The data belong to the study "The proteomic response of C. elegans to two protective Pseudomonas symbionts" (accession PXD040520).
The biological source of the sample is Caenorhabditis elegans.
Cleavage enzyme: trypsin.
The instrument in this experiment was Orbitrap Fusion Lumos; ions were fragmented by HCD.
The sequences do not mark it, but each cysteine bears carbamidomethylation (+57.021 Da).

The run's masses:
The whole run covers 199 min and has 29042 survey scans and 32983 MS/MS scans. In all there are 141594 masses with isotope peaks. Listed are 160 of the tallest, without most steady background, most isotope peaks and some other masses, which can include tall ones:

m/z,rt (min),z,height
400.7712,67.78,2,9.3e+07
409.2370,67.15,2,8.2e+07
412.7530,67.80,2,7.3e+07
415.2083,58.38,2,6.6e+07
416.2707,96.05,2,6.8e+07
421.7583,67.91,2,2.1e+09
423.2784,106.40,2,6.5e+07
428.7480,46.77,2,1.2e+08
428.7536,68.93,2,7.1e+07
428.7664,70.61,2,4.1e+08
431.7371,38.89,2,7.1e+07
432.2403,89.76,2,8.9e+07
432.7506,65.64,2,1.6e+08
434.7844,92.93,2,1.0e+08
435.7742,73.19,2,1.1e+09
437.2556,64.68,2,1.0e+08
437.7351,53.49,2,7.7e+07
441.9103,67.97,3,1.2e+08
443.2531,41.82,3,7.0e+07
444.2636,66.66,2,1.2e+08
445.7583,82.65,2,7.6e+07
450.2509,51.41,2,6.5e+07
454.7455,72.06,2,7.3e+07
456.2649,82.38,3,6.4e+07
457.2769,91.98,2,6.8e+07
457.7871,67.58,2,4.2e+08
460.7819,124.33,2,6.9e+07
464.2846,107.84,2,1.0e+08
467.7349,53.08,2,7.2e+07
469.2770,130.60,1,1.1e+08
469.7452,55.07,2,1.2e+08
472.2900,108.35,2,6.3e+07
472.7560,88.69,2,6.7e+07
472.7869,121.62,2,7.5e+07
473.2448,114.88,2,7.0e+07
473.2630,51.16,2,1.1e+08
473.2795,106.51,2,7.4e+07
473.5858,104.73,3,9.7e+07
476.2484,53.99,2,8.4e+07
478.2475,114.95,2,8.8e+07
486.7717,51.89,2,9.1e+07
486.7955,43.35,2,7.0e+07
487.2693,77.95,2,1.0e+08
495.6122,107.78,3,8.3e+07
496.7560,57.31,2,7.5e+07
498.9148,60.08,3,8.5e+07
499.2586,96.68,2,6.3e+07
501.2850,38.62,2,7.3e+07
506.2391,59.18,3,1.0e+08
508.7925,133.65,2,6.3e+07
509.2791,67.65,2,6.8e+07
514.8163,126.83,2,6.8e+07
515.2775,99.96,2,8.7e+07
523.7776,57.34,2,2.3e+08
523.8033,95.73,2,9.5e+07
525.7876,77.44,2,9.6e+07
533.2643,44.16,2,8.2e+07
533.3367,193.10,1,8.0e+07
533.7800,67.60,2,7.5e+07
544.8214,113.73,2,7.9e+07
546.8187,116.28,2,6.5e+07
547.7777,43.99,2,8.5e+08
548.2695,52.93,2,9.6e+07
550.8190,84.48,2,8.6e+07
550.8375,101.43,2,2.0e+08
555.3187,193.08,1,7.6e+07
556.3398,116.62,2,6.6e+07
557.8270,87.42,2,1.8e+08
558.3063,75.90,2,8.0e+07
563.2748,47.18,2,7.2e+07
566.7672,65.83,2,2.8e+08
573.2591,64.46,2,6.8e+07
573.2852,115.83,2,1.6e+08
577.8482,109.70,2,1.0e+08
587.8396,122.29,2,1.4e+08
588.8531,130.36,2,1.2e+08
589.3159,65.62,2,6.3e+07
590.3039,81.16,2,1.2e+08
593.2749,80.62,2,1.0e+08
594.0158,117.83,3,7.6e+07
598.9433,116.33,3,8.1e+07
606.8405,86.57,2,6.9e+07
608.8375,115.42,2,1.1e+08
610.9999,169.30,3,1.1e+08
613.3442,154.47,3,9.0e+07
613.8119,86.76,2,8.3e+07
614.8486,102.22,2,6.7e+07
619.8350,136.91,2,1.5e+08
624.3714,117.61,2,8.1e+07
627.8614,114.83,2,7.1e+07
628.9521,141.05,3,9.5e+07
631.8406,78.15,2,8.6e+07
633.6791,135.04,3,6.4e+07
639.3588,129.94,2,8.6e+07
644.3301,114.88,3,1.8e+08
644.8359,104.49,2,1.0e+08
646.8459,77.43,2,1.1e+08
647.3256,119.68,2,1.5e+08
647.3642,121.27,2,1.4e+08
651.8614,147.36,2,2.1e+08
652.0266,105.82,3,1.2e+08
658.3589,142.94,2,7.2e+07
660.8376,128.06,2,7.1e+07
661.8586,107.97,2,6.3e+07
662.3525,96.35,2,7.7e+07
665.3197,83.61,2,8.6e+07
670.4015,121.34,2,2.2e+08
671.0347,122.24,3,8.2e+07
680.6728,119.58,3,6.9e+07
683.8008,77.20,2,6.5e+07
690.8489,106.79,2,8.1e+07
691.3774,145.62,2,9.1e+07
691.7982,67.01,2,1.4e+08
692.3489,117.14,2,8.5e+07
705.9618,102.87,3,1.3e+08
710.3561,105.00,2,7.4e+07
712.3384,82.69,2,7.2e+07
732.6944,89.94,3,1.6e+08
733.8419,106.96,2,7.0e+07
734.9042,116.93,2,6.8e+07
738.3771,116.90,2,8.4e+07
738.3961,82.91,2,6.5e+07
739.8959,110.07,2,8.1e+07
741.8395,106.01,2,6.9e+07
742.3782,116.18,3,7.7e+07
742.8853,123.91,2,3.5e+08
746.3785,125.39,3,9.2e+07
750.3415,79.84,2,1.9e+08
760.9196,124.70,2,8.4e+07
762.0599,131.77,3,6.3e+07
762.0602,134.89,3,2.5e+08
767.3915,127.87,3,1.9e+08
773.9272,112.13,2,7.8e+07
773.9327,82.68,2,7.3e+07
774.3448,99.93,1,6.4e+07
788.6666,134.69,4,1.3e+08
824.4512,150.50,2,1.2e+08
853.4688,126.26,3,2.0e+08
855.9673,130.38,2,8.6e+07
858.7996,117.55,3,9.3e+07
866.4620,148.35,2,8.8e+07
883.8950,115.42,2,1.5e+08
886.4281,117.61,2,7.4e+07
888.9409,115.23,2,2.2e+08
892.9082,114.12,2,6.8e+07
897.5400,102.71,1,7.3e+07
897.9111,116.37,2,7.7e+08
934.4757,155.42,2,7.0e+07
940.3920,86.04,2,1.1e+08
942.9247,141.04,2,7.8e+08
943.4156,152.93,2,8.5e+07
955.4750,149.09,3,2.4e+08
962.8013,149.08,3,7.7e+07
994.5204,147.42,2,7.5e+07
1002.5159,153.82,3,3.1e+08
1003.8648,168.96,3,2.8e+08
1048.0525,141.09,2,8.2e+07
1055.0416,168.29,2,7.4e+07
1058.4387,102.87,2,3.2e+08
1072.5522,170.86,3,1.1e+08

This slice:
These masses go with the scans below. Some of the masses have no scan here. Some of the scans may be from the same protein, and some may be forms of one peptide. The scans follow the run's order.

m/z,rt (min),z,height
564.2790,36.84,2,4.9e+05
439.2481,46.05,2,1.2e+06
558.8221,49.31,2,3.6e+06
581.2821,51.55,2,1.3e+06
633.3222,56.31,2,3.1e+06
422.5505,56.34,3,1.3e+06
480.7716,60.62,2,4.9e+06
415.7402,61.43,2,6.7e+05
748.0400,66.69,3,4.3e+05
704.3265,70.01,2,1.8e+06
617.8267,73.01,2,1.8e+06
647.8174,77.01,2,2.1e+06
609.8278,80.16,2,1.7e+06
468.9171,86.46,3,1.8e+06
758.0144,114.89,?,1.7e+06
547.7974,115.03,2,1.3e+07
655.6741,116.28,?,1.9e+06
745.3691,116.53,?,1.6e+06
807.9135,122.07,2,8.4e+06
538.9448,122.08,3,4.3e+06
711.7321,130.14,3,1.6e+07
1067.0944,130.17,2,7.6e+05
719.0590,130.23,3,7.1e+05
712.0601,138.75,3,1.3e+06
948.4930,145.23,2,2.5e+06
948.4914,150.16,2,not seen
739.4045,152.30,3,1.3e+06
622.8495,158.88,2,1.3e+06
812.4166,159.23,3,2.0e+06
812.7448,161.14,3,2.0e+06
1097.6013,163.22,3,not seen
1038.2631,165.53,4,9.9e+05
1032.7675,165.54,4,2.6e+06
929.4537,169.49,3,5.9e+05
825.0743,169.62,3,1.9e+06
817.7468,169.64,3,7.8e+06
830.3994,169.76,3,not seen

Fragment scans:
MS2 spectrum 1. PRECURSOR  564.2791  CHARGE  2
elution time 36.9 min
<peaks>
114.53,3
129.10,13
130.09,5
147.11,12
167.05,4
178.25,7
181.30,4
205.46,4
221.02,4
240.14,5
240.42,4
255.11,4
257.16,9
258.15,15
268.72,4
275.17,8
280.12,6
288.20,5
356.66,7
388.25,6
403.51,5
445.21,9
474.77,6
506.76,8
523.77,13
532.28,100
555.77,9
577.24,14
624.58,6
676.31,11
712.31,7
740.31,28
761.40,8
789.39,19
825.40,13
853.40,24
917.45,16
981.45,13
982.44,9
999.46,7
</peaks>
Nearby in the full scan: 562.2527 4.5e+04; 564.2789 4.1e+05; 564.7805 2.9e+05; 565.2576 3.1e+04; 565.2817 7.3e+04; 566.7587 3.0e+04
Best candidate: DRGTM(ox)YLQK
Confidence: 99%
Matched peaks:
129.10: y1-H2O+
130.09: y1-NH3+
147.11: y1+
255.11: b2-NH3+
257.16: y2-H2O+
258.15: y2-NH3+
275.17: y2+
280.12: b5-H2O++
388.25: y3+
474.77: y8-CH4SO++
506.76: y8++
532.28: precursor-CH4SO++
555.77: precursor-NH3++
577.24: b5+
676.31: b6-CH4SO+
712.31: a6+
740.31: b6+
789.39: b7-CH4SO+
825.40: a7+
853.40: b7+
917.45: b8-CH4SO+
981.45: b8+

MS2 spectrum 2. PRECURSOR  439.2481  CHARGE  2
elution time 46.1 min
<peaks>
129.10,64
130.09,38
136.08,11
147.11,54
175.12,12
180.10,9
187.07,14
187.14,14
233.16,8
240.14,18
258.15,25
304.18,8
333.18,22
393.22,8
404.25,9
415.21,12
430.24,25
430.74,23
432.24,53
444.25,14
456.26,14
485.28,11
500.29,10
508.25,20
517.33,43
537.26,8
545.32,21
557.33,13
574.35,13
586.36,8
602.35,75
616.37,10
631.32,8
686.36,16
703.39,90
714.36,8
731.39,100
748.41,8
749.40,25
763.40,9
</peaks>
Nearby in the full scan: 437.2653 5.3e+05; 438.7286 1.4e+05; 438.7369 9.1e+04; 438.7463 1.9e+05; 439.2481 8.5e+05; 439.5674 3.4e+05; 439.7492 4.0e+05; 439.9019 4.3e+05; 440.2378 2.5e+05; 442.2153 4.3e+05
Best candidate: RFQLGEK
Confidence: 98%
Matched peaks:
129.10: y1-H2O+
130.09: y1-NH3+
147.11: y1+
187.07: GE internal
258.15: y2-H2O+
304.18: b2+
333.18: y3+
404.25: a3+
415.21: b3-NH3+
430.24: precursor-H2O++
430.74: precursor-NH3++
432.24: b3+
517.33: a4+
545.32: b4+
602.35: b5+
703.39: a6+
714.36: b6-NH3+
731.39: b6+

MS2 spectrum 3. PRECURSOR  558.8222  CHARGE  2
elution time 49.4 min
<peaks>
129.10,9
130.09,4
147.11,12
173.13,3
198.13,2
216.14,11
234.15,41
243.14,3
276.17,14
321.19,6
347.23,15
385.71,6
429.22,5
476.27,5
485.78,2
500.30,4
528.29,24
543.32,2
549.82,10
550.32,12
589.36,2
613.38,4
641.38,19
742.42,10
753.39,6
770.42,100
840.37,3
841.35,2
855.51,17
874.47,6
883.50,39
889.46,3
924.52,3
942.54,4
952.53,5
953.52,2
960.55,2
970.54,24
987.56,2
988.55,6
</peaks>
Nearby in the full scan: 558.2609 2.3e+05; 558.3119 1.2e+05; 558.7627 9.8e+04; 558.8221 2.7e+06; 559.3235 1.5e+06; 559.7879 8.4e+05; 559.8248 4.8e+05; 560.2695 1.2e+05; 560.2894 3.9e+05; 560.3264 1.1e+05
Best candidate: RSGQVLEISK
Confidence: 99%
Matched peaks:
129.10: y1-H2O+
130.09: y1-NH3+
147.11: y1+
216.14: y2-H2O+
234.15: y2+
243.14: LE internal
321.19: b6++
347.23: y3+
385.71: b7++
429.22: b4+
476.27: y4+
485.78: b9++
500.30: a5+
528.29: b5+
549.82: precursor-H2O++
550.32: precursor-NH3++
589.36: y5+
613.38: a6+
641.38: b6+
742.42: a7+
753.39: b7-NH3+
770.42: b7+
855.51: y8-H2O+
883.50: b8+
942.54: a9+
952.53: b9-H2O+
953.52: b9-NH3+
960.55: y9+
970.54: b9+

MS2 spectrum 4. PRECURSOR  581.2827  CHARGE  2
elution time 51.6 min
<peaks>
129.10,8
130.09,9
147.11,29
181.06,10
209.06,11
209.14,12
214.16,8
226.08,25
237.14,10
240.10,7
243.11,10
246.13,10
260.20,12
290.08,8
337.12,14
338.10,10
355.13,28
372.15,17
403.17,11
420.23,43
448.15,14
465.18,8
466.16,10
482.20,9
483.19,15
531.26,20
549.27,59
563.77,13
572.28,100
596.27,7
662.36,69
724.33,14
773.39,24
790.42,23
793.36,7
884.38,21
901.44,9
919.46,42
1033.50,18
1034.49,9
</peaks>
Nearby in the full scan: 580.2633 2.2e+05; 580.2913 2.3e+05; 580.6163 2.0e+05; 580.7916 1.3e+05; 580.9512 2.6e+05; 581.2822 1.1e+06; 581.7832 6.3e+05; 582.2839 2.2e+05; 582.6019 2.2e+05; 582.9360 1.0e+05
Best candidate: QNEQLECIK
Confidence: 99%
Matched peaks:
129.10: y1-H2O+
130.09: y1-NH3+
147.11: y1+
226.08: b2-NH3+
243.11: b2+
260.20: y2+
290.08: EC internal
355.13: b3-NH3+
372.15: b3+
403.17: LEC internal
420.23: y3+
482.20: b4-H2O+
483.19: b4-NH3+
531.26: y4-H2O+
549.27: y4+
572.28: precursor-H2O++
596.27: b5-NH3+
662.36: y5+
724.33: b6-H2O+
773.39: y6-NH3+
790.42: y6+
919.46: y7+
1033.50: y8+

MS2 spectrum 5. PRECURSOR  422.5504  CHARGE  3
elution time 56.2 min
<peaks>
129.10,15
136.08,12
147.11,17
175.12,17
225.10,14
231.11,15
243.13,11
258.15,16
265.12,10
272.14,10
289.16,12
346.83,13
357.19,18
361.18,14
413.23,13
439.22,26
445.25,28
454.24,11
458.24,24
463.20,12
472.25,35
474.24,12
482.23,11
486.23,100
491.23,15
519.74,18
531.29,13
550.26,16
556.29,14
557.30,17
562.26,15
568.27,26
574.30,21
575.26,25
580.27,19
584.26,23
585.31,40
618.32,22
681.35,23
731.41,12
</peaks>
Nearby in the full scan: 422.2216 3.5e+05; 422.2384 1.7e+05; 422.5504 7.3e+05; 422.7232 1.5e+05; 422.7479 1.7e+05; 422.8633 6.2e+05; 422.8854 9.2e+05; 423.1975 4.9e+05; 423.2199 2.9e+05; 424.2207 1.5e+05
Best candidate: RAEEVLEYEK
Confidence: 99%
Matched peaks:
129.10: y1-H2O+
136.08: Imm-Y
147.11: y1+
258.15: y2-H2O+
357.19: b3+
439.22: y3+
458.24: a4+
486.23: b4+
550.26: y4-H2O+
557.30: a5+
568.27: y4+
585.31: b5+
681.35: y5+

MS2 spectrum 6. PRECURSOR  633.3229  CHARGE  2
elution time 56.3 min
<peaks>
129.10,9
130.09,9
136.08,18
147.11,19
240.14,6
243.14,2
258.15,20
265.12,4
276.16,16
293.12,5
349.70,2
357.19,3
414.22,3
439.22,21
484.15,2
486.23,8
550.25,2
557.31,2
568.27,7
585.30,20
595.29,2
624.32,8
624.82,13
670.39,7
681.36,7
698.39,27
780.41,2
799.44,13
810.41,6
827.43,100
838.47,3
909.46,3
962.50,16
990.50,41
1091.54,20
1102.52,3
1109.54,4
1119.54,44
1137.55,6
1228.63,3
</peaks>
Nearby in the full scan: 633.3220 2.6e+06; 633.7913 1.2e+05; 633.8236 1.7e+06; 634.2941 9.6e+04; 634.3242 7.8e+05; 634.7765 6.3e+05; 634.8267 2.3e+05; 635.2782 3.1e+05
The same neutral mass as scan 5, at another charge and at about the same time. Shared peaks include that scan's b3+, b4+, b5+, y1+, y3+, y4+ and y5+.
Best candidate: RAEEVLEYEK
Confidence: 99%
Matched peaks:
129.10: y1-H2O+
130.09: y1-NH3+
136.08: Imm-Y
147.11: y1+
243.14: LE internal
258.15: y2-H2O+
265.12: EY-CO internal
276.16: y2+
293.12: EY internal
349.70: b6++
357.19: b3+
414.22: b7++
439.22: y3+
486.23: b4+
550.25: y4-H2O+
557.31: a5+
568.27: y4+
585.30: b5+
624.32: precursor-H2O++
624.82: precursor-NH3++
670.39: a6+
681.36: y5+
698.39: b6+
780.41: y6+
799.44: a7+
810.41: b7-NH3+
827.43: b7+
909.46: y7+
962.50: a8+
990.50: b8+
1091.54: y9-H2O+
1102.52: b9-NH3+
1109.54: y9+
1119.54: b9+

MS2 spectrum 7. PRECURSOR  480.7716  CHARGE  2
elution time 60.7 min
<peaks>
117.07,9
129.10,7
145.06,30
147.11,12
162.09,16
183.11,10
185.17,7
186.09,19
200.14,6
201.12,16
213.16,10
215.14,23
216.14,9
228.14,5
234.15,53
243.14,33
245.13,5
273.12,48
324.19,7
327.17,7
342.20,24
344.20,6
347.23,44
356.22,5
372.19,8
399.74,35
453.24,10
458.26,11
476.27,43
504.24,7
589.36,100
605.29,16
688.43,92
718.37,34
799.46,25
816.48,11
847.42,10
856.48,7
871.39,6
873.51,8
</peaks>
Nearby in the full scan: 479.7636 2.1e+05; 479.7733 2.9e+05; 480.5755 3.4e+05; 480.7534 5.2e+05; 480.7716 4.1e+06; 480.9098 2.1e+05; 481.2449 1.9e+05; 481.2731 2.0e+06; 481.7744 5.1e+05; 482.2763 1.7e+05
Against scan 3, the neutral mass is about 156.10 Da lighter. The peaks in common include that scan's y1+, y2+, y3+, y4+ and y5+. Shifted by that mass: that scan's b4+ to 273.12 (b3+ here), b5+ to 372.19 (b4+ here).
Best candidate: SGQVLEISK
Confidence: 99%
Matched peaks:
117.07: a2+
129.10: y1-H2O+
145.06: b2+
147.11: y1+
183.11: IS-H2O internal
185.17: VL-CO internal
186.09: GQ internal
200.14: QV-CO internal
201.12: IS internal
213.16: VL internal
215.14: LE-CO internal
216.14: y2-H2O+
228.14: QV internal
234.15: y2+
243.14: LE internal
245.13: a3+
273.12: b3+
324.19: VLE-H2O internal
342.20: VLE internal
344.20: a4+
347.23: y3+
356.22: LEI internal
372.19: b4+
399.74: y7-H2O++
458.26: y4-H2O+
476.27: y4+
589.36: y5+
688.43: y6+
799.46: y7-NH3+
816.48: y7+
856.48: y8-NH3+
873.51: y8+

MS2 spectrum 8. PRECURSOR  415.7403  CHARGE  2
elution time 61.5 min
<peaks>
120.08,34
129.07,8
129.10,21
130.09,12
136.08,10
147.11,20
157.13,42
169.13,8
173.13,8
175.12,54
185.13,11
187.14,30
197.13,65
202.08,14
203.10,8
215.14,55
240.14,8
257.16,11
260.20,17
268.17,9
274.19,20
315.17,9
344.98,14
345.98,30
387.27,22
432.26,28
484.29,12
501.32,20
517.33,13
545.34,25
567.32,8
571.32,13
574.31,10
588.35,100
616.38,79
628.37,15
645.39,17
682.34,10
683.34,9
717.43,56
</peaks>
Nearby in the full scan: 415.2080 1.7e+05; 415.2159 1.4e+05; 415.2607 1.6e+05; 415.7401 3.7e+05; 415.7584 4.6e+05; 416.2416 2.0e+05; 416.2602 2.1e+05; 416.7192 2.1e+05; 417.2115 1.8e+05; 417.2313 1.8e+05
Best candidate: EISNLVR
Confidence: 95%
Matched peaks:
175.12: y1+
215.14: a2+
257.16: y2-NH3+
274.19: y2+
315.17: ISN internal
387.27: y3+
484.29: y4-NH3+
501.32: y4+
571.32: y5-NH3+
588.35: y5+
Another precursor seems to contribute: ITAISAVR/2 at m/z 415.76, with y4+ 432.26, y5+ 545.34, y6+ 616.38, y7+ 717.43

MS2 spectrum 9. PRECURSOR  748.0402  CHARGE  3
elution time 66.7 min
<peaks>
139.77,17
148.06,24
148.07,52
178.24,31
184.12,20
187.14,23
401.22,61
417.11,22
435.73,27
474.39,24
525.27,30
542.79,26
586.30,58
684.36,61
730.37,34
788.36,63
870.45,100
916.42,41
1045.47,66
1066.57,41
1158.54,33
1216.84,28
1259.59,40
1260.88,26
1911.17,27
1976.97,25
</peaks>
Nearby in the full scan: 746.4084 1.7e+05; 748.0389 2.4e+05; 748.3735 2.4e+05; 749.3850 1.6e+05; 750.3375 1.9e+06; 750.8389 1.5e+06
Best candidate: IRQESGAQITLEQSN(deam)GQPER
Confidence: 90%
Matched peaks:
401.22: y3+
435.73: b8++
542.79: b10++
586.30: y5+
788.36: y7+
870.45: b8+
916.42: y8+
1045.47: y9+
1066.57: b10-H2O+
1158.54: y10+
1259.59: y11+

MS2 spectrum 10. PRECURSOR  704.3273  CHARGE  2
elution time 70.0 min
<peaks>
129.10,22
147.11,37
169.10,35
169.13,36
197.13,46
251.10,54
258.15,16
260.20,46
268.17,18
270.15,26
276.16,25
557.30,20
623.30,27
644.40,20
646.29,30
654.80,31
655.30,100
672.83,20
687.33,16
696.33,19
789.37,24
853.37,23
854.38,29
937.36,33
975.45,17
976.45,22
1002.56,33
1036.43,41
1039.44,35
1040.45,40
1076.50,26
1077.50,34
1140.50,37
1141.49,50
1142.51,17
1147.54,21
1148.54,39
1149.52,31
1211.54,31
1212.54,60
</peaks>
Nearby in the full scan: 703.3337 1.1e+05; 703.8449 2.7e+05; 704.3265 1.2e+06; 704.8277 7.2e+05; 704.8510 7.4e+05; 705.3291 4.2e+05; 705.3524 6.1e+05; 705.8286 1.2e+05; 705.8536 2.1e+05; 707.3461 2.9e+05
Best candidate: VPATWEM(ox)TAEEK
Confidence: 99%
Matched peaks:
129.10: y1-H2O+
147.11: y1+
169.13: a2+
197.13: b2+
258.15: y2-H2O+
268.17: b3+
270.15: PAT internal
276.16: y2+
646.29: y11-NH3++
654.80: y11++
789.37: y7-CH4SO+
853.37: y7+
975.45: y8-CH4SO+
1039.44: y8+
1040.45: y8+ iso1
1076.50: y9-CH4SO+
1077.50: y9-CH4SO+ iso1
1140.50: y9+
1141.49: y9+ iso1
1147.54: y10-CH4SO+
1211.54: y10+
Another precursor seems to contribute: DYQDDKGDVILK/2 at m/z 704.85, with y2+ 260.20, y6+ 644.40, b8+ 937.36, y9+ 1002.56, b9+ 1036.43, b10+ 1149.52

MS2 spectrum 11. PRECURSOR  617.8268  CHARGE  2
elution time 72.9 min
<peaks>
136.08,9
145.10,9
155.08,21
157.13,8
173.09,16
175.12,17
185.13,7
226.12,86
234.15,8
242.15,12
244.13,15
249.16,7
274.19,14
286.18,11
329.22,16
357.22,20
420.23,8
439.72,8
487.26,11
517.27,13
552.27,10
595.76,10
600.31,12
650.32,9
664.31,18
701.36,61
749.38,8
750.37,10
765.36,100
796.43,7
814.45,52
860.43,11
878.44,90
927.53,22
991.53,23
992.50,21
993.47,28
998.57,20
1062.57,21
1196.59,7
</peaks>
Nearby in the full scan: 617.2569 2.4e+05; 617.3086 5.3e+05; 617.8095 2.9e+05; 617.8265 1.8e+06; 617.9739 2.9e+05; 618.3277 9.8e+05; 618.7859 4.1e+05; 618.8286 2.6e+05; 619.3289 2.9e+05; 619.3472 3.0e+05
Best candidate: ATALLTM(ox)NEVR
Confidence: 99%
Matched peaks:
145.10: a2+
155.08: b2-H2O+
157.13: AL-CO internal
173.09: b2+
175.12: y1+
185.13: AL internal
226.12: b3-H2O+
244.13: b3+
274.19: y2+
286.18: TAL internal
329.22: a4+
357.22: b4+
439.72: y7++
487.26: y8-H2O++
517.27: y4+
600.31: y5-CH4SO+
664.31: y5+
701.36: y6-CH4SO+
765.36: y6+
814.45: y7-CH4SO+
860.43: y7-H2O+
878.44: y7+
927.53: y8-CH4SO+
991.53: y8+
998.57: y9-CH4SO+
1062.57: y9+

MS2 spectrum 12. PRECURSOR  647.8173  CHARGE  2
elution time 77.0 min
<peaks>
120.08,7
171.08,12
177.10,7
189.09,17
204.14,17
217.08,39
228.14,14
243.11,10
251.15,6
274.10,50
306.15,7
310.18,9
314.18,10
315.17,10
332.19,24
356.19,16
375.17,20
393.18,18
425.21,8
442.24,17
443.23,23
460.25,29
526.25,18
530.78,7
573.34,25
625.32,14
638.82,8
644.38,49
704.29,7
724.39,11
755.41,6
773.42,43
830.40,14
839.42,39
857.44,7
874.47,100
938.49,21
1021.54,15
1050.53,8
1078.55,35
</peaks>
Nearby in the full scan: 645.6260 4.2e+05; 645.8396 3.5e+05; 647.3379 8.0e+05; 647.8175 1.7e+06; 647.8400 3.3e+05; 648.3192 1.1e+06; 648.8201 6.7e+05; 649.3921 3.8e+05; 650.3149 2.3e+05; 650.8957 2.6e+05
Best candidate: TDGFTEAIQQGK
Confidence: 99%
Matched peaks:
120.08: Imm-F
189.09: a2+
204.14: y2+
217.08: b2+
274.10: b3+
306.15: GFT internal
314.18: y6-NH3++
315.17: y3-NH3+
332.19: y3+
442.24: y4-H2O+
443.23: y4-NH3+
460.25: y4+
530.78: y10-H2O++
573.34: y5+
638.82: precursor-H2O++
644.38: y6+
704.29: b7-H2O+
755.41: y7-H2O+
773.42: y7+
857.44: y8-NH3+
874.47: y8+
1021.54: y9+
1078.55: y10+
Another precursor seems to contribute: LNQVNVVSEYK/2 at m/z 646.85, with b2+ 228.14, y2+ 310.18, b3+ 356.19, y4+ 526.25, y5+ 625.32, y6+ 724.39

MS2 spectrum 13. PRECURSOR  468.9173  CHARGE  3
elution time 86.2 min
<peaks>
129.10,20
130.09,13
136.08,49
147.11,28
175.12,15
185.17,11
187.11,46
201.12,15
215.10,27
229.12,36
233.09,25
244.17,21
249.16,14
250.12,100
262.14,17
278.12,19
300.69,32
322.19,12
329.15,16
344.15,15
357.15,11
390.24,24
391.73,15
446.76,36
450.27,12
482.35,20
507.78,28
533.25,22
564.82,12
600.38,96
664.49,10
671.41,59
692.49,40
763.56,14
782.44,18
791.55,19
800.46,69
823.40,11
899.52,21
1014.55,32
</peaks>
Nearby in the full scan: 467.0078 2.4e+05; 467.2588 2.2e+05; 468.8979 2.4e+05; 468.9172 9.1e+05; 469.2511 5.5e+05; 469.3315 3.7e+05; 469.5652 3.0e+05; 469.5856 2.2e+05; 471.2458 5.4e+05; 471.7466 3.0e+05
Best candidate: NYIDVEAPIKDK
Confidence: 99%
Matched peaks:
129.10: y1-H2O+
130.09: y1-NH3+
136.08: Imm-Y
147.11: y1+
187.11: y3-NH3++
201.12: ID-CO internal
215.10: DV internal
229.12: ID internal
250.12: a2+
262.14: y2+
278.12: b2+
300.69: y5++
344.15: DVE internal
390.24: y3+
391.73: y7-H2O++
450.27: y8++
507.78: y9++
600.38: y5+
671.41: y6+
782.44: y7-H2O+
800.46: y7+
899.52: y8+
1014.55: y9+

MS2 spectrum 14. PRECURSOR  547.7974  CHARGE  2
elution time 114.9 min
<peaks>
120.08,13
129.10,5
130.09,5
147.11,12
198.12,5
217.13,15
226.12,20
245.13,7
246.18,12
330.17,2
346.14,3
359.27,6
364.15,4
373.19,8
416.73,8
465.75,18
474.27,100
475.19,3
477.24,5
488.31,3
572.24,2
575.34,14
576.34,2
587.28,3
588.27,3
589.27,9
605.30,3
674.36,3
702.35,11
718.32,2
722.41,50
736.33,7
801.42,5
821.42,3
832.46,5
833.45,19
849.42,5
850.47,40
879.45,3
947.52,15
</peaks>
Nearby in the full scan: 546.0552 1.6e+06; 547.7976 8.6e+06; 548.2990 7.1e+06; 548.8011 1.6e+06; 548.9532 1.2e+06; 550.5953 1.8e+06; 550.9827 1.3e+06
Best candidate: FPQFSEIVK
Confidence: 99%
Matched peaks:
120.08: Imm-F
129.10: y1-H2O+
130.09: y1-NH3+
147.11: y1+
198.12: PQ-CO internal
217.13: a2+
226.12: PQ internal
245.13: b2+
246.18: y2+
330.17: SEI internal
346.14: FSE-H2O internal
359.27: y3+
364.15: FSE internal
373.19: b3+
416.73: y7-H2O++
465.75: y8-NH3++
474.27: y8++
477.24: FSEI internal
488.31: y4+
575.34: y5+
589.27: PQFSE internal
702.35: PQFSEI internal
718.32: b6-H2O+
722.41: y6+
736.33: b6+
821.42: a7+
832.46: y7-H2O+
833.45: y7-NH3+
849.42: b7+
850.47: y7+
947.52: y8+

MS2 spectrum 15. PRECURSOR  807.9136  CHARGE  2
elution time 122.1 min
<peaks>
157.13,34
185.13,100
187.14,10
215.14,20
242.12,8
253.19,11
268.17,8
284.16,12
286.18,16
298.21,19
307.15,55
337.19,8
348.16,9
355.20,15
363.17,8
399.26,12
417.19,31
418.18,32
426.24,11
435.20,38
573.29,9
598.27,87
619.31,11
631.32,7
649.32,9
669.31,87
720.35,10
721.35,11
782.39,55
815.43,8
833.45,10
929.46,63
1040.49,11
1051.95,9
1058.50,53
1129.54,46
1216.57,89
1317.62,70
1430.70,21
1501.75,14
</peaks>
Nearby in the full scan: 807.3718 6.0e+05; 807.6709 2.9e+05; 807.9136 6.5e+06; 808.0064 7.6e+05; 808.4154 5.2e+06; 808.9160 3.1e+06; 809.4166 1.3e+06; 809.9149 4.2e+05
Best candidate: IALTSAEFLAYQCK
Confidence: 99%
Matched peaks:
157.13: a2+
185.13: b2+
187.14: LT-CO internal
215.14: LT internal
268.17: ALT-H2O internal
286.18: ALT internal
298.21: b3+
307.15: y2+
348.16: AEF internal
363.17: AYQ internal
399.26: b4+
417.19: y3-H2O+
418.18: y3-NH3+
435.20: y3+
598.27: y4+
669.31: y5+
782.39: y6+
833.45: b8+
929.46: y7+
1040.49: y8-H2O+
1058.50: y8+
1129.54: y9+
1216.57: y10+
1317.62: y11+
1430.70: y12+
1501.75: y13+

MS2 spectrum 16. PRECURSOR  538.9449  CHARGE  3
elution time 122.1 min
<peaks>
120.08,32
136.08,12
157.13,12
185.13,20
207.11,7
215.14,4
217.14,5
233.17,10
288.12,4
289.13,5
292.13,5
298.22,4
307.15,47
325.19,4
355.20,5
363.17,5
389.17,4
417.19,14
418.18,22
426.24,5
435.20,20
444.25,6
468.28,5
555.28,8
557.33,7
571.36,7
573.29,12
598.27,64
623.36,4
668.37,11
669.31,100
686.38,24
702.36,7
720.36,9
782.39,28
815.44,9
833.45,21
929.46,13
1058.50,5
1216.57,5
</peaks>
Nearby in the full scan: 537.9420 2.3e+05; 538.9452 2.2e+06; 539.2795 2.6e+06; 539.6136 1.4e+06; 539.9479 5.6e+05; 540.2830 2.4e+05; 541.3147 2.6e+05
Same neutral mass as scan 15, at another charge and at about the same time. Shared peaks include scan 15's y2+, y3+, y4+, y5+, y6+, y7+, y8+ and y10+.
Best candidate: IALTSAEFLAYQCK
Confidence: 99%
Matched peaks:
120.08: Imm-F
136.08: Imm-Y
157.13: a2+
185.13: b2+
215.14: LT internal
288.12: SAE internal
289.13: y2-H2O+
292.13: YQ internal
298.22: b3+
307.15: y2+
363.17: AYQ internal
417.19: y3-H2O+
418.18: y3-NH3+
435.20: y3+
468.28: b5-H2O+
557.33: b6+
598.27: y4+
668.37: b7-H2O+
669.31: y5+
686.38: b7+
782.39: y6+
815.44: b8-H2O+
833.45: b8+
929.46: y7+
1058.50: y8+
1216.57: y10+

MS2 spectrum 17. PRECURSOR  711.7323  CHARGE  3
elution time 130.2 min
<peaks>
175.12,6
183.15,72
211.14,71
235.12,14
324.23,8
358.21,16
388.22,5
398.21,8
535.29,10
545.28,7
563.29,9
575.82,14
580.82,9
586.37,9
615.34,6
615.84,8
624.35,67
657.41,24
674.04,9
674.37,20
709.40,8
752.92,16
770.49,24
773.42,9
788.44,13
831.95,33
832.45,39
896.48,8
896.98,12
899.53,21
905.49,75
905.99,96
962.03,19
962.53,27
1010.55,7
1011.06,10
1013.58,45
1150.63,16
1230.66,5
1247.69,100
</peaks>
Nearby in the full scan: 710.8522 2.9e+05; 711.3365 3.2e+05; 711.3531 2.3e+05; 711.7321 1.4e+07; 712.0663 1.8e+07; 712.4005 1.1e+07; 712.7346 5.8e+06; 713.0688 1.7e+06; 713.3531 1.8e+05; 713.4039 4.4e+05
Best candidate: IPIFSASGLPHNEIAAQIVR
Confidence: 99%
Matched peaks:
175.12: y1+
183.15: a2+
211.14: b2+
235.12: PH internal
324.23: b3+
358.21: PIF internal
575.82: y10++
586.37: y5+
615.34: y11-H2O++
615.84: y11-NH3++
624.35: y11++
657.41: y6+
674.04: y19+++
674.37: y19+++ iso1
709.40: y13++
752.92: y14++
770.49: y7+
773.42: b8+
788.44: y15++
831.95: y16++
832.45: y16++ iso1
896.48: y17-H2O++
896.98: y17-NH3++
899.53: y8+
905.49: y17++
905.99: y17++ iso1
962.03: y18++
962.53: y18++ iso1
1010.55: y19++
1011.06: y19++ iso1
1013.58: y9+
1150.63: y10+
1230.66: y11-NH3+
1247.69: y11+

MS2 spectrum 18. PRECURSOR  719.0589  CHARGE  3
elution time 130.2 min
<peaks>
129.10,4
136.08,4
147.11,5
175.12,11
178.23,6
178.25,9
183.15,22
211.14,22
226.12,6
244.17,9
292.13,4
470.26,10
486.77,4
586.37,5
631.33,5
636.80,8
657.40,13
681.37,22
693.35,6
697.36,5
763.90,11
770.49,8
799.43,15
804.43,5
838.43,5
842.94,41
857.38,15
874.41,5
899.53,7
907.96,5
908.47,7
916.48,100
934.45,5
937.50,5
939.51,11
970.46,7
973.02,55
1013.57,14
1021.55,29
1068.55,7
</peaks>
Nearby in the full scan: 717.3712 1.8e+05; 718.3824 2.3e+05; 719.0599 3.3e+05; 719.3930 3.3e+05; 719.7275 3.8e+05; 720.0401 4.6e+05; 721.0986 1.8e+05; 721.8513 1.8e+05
Best candidate: not identified

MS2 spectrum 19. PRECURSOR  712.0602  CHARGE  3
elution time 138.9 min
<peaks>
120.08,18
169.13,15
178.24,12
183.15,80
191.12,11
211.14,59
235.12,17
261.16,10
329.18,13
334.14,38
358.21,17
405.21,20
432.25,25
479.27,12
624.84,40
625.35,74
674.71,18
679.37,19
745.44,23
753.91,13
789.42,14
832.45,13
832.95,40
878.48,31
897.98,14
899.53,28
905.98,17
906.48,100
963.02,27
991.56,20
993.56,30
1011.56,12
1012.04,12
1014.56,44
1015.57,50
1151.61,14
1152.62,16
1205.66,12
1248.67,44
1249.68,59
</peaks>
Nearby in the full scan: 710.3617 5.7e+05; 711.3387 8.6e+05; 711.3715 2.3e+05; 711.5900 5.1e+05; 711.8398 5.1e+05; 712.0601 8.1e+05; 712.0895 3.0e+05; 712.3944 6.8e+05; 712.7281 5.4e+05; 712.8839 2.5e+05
Relative to scan 17, this peptide measures about 0.98 Da heavier. Recurring here: that scan's b2+ and y8+. Moved by the same mass, divided by the ion's charge: that scan's y9+ to 1014.56, y10+ to 1151.61, y11+ to 1248.67, y11++ to 624.84, y16++ to 832.45.
Best candidate: IPIFSASGLPHN(deam)EIAAQIVR
Confidence: 90%
Matched peaks:
120.08: Imm-F
183.15: a2+
211.14: b2+
329.18: ASGL internal
358.21: PIF internal
624.84: y11++
832.45: y16++
899.53: y8+
905.98: y17++
1014.56: y9+
1015.57: y9+ iso1
1151.61: y10+
1152.62: y10+ iso1
1248.67: y11+
1249.68: y11+ iso1

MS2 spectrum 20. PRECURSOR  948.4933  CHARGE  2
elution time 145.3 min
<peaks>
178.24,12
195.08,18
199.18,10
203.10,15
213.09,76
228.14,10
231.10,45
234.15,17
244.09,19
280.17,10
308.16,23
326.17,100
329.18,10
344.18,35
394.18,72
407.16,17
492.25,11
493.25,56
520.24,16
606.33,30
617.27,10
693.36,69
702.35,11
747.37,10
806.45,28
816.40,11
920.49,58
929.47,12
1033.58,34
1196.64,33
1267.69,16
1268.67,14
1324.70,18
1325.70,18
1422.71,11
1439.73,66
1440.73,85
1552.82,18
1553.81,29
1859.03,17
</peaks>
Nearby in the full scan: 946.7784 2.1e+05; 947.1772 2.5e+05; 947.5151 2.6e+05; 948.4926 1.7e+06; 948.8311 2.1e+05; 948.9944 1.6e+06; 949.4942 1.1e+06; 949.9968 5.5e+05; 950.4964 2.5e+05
Best candidate: ETILN(deam)GAYLNLSLVCSK
Confidence: 90%
Matched peaks:
203.10: a2+
213.09: b2-H2O+
228.14: LN internal
231.10: b2+
234.15: y2+
244.09: N(deam)GA internal
326.17: b3-H2O+
344.18: b3+
394.18: y3+
407.16: N(deam)GAY internal
493.25: y4+
606.33: y5+
693.36: y6+
806.45: y7+
920.49: y8+
1033.58: y9+
1196.64: y10+
1267.69: y11+
1324.70: y12+
1325.70: y12+ iso1
1422.71: y13-NH3+
1439.73: y13+
1440.73: y13+ iso1
1552.82: y14+

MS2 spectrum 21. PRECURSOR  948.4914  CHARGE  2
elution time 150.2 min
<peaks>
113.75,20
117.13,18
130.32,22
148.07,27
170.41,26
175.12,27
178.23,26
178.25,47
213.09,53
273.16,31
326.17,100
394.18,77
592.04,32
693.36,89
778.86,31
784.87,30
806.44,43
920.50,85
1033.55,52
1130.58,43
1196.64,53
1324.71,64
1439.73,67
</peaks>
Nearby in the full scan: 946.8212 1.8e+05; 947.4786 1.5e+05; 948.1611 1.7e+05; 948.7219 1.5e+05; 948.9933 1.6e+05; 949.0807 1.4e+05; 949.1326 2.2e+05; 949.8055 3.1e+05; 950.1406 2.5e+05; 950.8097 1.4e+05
The same precursor as scan 20, but 5 min later. Shared peaks include scan 20's y3+, y6+, y7+, y8+, y9+, y10+, y12+ and y13+.
Best candidate: ETILN(deam)GAYLNLSLVCSK
Confidence: 90%
Matched peaks:
213.09: b2-H2O+
326.17: b3-H2O+
394.18: y3+
693.36: y6+
806.44: y7+
920.50: y8+
1033.55: y9+
1196.64: y10+
1324.71: y12+
1439.73: y13+

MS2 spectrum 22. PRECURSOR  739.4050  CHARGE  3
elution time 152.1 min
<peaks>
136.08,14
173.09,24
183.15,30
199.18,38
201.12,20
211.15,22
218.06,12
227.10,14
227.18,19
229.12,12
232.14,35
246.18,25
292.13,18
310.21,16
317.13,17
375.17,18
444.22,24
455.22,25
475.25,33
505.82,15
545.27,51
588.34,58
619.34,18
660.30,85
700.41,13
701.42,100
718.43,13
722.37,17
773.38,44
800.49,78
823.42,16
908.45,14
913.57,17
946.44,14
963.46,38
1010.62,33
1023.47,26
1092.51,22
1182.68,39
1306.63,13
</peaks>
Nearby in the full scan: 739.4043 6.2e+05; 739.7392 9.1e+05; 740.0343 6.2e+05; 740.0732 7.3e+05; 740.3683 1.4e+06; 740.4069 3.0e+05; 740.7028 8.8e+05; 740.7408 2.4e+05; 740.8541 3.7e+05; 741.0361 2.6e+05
Best candidate: LIYQTVCGVN(deam)GPLVILNDVK
Confidence: 98%
Matched peaks:
136.08: Imm-Y
183.15: PL-CO internal
199.18: a2+
201.12: TV internal
211.15: PL internal
218.06: CG internal
227.18: b2+
246.18: y2+
292.13: YQ internal
310.21: PLV internal
317.13: VCG internal
475.25: y4+
505.82: y9++
588.34: y5+
619.34: b5+
700.41: b6-H2O+
701.42: y6+
800.49: y7+
913.57: y8+
1010.62: y9+
1182.68: y11+

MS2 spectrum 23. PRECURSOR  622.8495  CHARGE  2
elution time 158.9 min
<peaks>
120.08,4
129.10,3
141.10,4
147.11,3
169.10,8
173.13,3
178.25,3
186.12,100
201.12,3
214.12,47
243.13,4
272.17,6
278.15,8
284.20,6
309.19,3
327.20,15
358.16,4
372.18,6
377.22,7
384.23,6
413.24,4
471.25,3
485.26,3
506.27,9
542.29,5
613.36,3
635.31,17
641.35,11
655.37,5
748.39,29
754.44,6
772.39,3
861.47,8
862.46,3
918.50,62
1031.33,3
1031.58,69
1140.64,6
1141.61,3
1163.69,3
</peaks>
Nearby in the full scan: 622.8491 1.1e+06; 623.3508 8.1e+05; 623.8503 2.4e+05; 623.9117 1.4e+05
Best candidate: NVLGIIEEVMK
Confidence: 99%
Matched peaks:
129.10: y1-H2O+
147.11: y1+
186.12: a2+
214.12: b2+
243.13: IE internal
278.15: y2+
284.20: LGI internal
309.19: b3-H2O+
327.20: b3+
358.16: EEV internal
372.18: IEE internal
377.22: y3+
384.23: b4+
413.24: GIIE internal
485.26: IIEE internal
506.27: y4+
635.31: y5+
748.39: y6+
861.47: y7+
918.50: y8+
1031.58: y9+

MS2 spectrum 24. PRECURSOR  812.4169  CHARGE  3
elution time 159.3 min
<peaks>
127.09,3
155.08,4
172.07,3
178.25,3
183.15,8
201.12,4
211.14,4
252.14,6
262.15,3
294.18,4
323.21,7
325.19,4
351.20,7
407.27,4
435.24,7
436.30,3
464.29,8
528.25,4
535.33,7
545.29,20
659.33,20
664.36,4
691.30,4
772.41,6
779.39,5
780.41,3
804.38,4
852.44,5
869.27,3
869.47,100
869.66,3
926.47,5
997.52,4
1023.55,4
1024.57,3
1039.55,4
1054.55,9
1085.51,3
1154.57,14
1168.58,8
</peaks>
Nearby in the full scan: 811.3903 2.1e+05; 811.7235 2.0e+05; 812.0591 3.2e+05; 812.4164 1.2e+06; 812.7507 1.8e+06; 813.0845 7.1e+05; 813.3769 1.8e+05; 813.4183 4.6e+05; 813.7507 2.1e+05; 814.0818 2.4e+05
Best candidate: GPPVLAEDFLDINGQPINPWSR
Confidence: 99%
Matched peaks:
127.09: a2+
155.08: b2+
172.07: NG internal
183.15: PI-CO internal
211.14: PI internal
252.14: b3+
262.15: y2+
294.18: PPV internal
323.21: a4+
325.19: PIN internal
351.20: b4+
407.27: PPVL internal
435.24: y7++
436.30: a5+
464.29: b5+
528.25: y4-NH3+
535.33: b6+
545.29: y4+
659.33: y5+
664.36: b7+
772.41: y6+
779.39: b8+
852.44: y7-NH3+
869.47: y7+
926.47: b9+
997.52: y8+
1039.55: b10+
1054.55: y9+
1154.57: b11+
1168.58: y10+

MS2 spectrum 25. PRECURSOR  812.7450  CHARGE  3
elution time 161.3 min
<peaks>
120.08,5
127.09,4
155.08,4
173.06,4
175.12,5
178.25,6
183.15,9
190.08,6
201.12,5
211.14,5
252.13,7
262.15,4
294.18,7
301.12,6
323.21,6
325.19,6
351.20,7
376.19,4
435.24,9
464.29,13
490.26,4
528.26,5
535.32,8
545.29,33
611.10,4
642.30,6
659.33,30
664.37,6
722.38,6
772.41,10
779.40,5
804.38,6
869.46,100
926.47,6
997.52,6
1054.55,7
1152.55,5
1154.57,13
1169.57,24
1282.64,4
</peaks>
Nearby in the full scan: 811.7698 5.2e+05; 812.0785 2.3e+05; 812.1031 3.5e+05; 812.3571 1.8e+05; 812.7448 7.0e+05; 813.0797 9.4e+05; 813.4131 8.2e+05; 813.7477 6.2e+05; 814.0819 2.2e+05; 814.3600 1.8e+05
Compared with scan 24, this peptide measures about 0.98 Da heavier. Shared peaks include scan 24's y2+, y4+, y5+, y6+, y7+, y7++, y8+ and y9+. Moved by the same mass: scan 24's y10+ to 1169.57.
Best candidate: GPPVLAEDFLDIN(deam)GQPINPWSR
Confidence: 90%
Matched peaks:
120.08: Imm-F
127.09: a2+
155.08: b2+
173.06: N(deam)G internal
175.12: y1+
183.15: PI-CO internal
211.14: PI internal
252.13: b3+
262.15: y2+
294.18: PPV internal
301.12: N(deam)GQ internal
323.21: a4+
325.19: PIN internal
351.20: b4+
376.19: DFL internal
435.24: y7++
464.29: b5+
490.26: y8-H2O++
528.26: y4-NH3+
535.32: b6+
545.29: y4+
642.30: y5-NH3+
659.33: y5+
664.37: b7+
772.41: y6+
779.40: b8+
869.46: y7+
926.47: b9+
997.52: y8+
1054.55: y9+
1152.55: y10-NH3+
1154.57: b11+
1169.57: y10+
1282.64: y11+

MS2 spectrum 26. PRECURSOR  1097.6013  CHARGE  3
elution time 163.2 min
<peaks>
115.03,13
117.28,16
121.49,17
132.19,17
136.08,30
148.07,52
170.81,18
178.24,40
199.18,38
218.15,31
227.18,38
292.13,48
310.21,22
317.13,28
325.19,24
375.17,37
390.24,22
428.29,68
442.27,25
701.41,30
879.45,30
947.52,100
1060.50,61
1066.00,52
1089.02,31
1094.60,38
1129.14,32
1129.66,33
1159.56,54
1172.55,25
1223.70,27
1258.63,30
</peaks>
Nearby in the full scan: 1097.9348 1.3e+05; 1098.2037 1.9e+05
Best candidate: LIYQTVCGVNGPLVILNDVKFPQFSEIVK
Confidence: 60%
Matched peaks:
136.08: Imm-Y
199.18: a2+
227.18: b2+
317.13: VCG internal
390.24: b3+
947.52: y8+
1094.60: y9+
1129.14: y20++

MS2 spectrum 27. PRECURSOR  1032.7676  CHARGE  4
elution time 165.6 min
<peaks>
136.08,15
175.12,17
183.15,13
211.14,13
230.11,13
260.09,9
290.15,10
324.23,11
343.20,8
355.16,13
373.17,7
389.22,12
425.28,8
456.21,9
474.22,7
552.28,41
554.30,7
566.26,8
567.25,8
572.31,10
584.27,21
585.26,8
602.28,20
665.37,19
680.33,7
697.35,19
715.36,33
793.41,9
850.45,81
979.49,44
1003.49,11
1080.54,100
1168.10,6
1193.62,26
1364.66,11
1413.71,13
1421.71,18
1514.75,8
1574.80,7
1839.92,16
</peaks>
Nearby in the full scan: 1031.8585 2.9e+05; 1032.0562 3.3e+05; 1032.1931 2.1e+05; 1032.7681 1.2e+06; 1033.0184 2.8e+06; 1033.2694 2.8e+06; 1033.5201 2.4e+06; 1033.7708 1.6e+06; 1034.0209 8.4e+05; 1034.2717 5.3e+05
Best candidate: DGSITQIPILTM(ox)PNDDITHPIPDLTGYITEGQIYVDR
Confidence: 99%
Matched peaks:
136.08: Imm-Y
175.12: y1+
183.15: IP-CO internal
211.14: IP internal
230.11: TQ internal
260.09: b3+
290.15: y2+
324.23: IPI internal
343.20: ITQ internal
355.16: b4-H2O+
373.17: b4+
389.22: y3+
425.28: PILT internal
456.21: b5-H2O+
474.22: b5+
552.28: y4+
572.31: PILTM(ox) internal
584.27: b6-H2O+
602.28: b6+
665.37: y5+
697.35: b7-H2O+
715.36: b7+
850.45: y7+
979.49: y8+
1080.54: y9+
1193.62: y10+
1364.66: y24-NH3++
1413.71: y12+
1421.71: y25++
1514.75: y13+
1839.92: y16+

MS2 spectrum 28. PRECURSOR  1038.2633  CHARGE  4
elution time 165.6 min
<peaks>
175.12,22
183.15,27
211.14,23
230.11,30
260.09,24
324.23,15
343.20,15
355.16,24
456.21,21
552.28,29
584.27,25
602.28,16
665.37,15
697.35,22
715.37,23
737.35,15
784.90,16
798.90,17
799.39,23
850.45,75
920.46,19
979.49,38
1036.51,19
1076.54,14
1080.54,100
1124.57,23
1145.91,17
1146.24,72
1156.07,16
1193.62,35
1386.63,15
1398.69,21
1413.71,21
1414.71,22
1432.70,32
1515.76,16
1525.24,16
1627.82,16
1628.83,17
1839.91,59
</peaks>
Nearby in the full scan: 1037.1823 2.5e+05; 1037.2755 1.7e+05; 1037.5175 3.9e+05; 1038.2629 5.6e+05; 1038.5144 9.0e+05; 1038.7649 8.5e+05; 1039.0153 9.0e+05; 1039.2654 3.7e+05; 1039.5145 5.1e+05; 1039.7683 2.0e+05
Best candidate: unidentified

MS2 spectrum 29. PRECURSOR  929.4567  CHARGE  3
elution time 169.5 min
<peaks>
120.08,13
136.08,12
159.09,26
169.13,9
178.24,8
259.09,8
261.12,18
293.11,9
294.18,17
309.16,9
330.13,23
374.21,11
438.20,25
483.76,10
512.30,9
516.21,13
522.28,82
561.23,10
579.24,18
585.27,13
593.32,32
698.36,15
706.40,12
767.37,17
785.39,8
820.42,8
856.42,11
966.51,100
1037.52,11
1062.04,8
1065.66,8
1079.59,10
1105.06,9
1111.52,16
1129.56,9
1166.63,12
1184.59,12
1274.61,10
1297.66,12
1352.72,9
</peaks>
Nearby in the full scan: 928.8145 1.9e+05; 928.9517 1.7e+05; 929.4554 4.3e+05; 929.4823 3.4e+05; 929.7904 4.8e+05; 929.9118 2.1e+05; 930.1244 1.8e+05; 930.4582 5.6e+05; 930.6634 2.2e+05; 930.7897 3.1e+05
Best candidate: YEQSAPPNEFLSAWSIPYIAPMFK
Confidence: 90%
Matched peaks:
120.08: Imm-F
136.08: Imm-Y
159.09: Imm-W
261.12: PY internal
293.11: b2+
294.18: y2+
309.16: PPN internal
438.20: PPNE internal
483.76: y8++
522.28: y4+
561.23: b5-H2O+
579.24: b5+
585.27: PPNEF internal
593.32: y5+
698.36: PPNEFL internal
706.40: y6+
966.51: y8+
1079.59: y9+
1166.63: y10+
1352.72: y11+

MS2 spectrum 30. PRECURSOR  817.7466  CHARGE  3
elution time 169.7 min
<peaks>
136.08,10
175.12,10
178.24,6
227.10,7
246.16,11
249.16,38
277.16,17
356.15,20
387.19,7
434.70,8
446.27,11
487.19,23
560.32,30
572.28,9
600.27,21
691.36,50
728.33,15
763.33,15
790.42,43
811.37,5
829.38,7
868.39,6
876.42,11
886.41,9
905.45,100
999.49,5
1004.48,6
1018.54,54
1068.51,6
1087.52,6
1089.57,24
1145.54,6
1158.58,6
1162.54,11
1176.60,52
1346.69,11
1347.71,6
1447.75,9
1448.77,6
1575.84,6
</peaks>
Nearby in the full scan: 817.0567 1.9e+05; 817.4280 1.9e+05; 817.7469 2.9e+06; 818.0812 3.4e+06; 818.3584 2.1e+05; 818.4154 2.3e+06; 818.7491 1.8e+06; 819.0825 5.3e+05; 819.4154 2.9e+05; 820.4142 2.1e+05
Best candidate: IYPEEMIQTGISAIDVMNSIAR
Confidence: 99%
Matched peaks:
136.08: Imm-Y
175.12: y1+
227.10: PE internal
246.16: y2+
249.16: a2+
277.16: b2+
356.15: PEE internal
446.27: y4+
487.19: PEEM internal
560.32: y5+
600.27: PEEMI internal
691.36: y6+
728.33: PEEMIQ internal
763.33: b6+
790.42: y7+
876.42: b7+
905.45: y8+
1004.48: b8+
1018.54: y9+
1087.52: b9-H2O+
1089.57: y10+
1162.54: b10+
1176.60: y11+
1447.75: y14+
1575.84: y15+

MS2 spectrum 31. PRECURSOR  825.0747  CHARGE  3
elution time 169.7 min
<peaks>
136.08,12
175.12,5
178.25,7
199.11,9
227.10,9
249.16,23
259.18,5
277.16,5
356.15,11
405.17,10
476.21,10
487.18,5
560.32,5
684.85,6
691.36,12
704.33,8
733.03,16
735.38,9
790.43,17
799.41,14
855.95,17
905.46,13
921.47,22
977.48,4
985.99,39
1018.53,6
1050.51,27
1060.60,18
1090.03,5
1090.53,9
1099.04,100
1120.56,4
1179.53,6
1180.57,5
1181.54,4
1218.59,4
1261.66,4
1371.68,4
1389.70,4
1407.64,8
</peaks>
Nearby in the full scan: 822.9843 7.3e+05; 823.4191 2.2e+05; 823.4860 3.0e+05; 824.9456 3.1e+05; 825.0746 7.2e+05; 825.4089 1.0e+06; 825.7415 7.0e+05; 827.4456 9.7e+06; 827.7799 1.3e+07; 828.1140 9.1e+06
Best candidate: unassigned

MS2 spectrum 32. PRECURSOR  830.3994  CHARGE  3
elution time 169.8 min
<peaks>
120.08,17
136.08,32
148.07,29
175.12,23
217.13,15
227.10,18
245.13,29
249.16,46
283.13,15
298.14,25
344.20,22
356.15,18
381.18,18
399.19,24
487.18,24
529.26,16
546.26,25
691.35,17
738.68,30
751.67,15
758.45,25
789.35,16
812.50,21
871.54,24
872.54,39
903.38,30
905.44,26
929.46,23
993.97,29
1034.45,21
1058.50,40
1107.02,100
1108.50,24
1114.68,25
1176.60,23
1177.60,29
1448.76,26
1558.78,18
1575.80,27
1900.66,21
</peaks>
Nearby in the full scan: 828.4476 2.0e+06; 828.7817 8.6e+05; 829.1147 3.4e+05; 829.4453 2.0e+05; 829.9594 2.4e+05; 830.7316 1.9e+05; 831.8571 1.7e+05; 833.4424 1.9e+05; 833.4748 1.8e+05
Best candidate: IYPEEMIQTGISAIDVMNSIAR + a potassium ion in place of a proton (+37.956 Da) (site open)
Confidence: 40%
Matched peaks:
136.08: Imm-Y
175.12: y1+
249.16: a2+
691.35: y6+
905.44: y8+
993.97: y18++
1058.50: y19++
1107.02: y20++
1176.60: y11+
1177.60: y11+ iso1
1558.78: y15-NH3+
1575.80: y15+

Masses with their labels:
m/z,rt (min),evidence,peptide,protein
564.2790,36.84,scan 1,DRGTM(ox)YLQK,fkb-6
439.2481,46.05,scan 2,RFQLGEK,fkb-6
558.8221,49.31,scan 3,RSGQVLEISK,vha-12
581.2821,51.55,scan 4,QNEQLECIK,fkb-6
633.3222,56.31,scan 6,RAEEVLEYEK,fkb-6
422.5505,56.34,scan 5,RAEEVLEYEK,fkb-6
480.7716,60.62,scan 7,SGQVLEISK,vha-12
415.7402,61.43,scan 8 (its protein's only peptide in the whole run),EISNLVR,alg-1 (rests on one peptide)
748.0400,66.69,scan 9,IRQESGAQITLEQSN(deam)GQPER,hrpk-1
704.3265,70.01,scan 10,VPATWEM(ox)TAEEK,fkb-6
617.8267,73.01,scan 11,ATALLTM(ox)NEVR,fkb-6
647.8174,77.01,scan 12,TDGFTEAIQQGK,hrpk-1
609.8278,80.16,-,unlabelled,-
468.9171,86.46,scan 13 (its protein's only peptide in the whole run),NYIDVEAPIKDK,sca-1 (rests on one peptide)
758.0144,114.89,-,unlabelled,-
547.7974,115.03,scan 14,FPQFSEIVK,vha-12
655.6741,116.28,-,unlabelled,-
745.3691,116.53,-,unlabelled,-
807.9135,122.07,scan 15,IALTSAEFLAYQCK,vha-12
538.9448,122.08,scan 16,IALTSAEFLAYQCK,vha-12
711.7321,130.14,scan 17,IPIFSASGLPHNEIAAQIVR,vha-12
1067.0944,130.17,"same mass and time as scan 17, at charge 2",IPIFSASGLPHNEIAAQIVR,vha-12
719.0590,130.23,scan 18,unlabelled,-
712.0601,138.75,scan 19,IPIFSASGLPHN(deam)EIAAQIVR,vha-12
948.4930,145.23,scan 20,ETILN(deam)GAYLNLSLVCSK,fkb-6
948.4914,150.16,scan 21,ETILN(deam)GAYLNLSLVCSK,fkb-6
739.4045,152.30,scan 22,LIYQTVCGVN(deam)GPLVILNDVK,vha-12
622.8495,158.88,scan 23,NVLGIIEEVMK,hrpk-1
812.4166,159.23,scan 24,GPPVLAEDFLDINGQPINPWSR,vha-12
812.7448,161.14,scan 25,GPPVLAEDFLDIN(deam)GQPINPWSR,vha-12
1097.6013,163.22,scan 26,LIYQTVCGVNGPLVILNDVKFPQFSEIVK (uncertain),"vha-12, if the peptide is right"
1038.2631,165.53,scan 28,unlabelled,-
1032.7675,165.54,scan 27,DGSITQIPILTM(ox)PNDDITHPIPDLTGYITEGQIYVDR,vha-12
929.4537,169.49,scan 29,YEQSAPPNEFLSAWSIPYIAPMFK,dod-19
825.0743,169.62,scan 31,unlabelled,-
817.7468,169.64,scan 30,IYPEEMIQTGISAIDVMNSIAR,vha-12 (or a close relative)
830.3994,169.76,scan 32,"IYPEEMIQTGISAIDVMNSIAR and a potassium ion in place of a proton (+37.956 Da), position not fixed by the fragments (only a guess)","vha-12 (or a close relative), if the peptide is right"

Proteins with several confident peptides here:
- Scans 1, 2, 4, 5, 6, 10, 11, 20 and 21: 7 peptides of peptidylprolyl isomerase (fkb-6, O45418). These scans cover residues 193-199, 239-250, 259-267, 279-288, 299-324 and 344-354 of its 431 residues.
- Scans 3, 7, 14, 15, 16, 17, 19, 22, 24, 25, 27 and 30: 9 peptides of V-type proton ATPase subunit B 1 (vha-12, Q19626). These scans cover residues 27-55, 64-73, 124-167, 171-190, 257-270 and 325-361 of its 491 residues. 1 of the peptides could also come from a close relative. Scans 26 and 32 may belong here too.
- Scans 9, 12 and 23: 3 peptides of Heterogeneous nuclear ribonucleoprotein K homolog (hrpk-1, P91277). These scans cover residues 38-49, 181-191 and 342-361 of its 397 residues.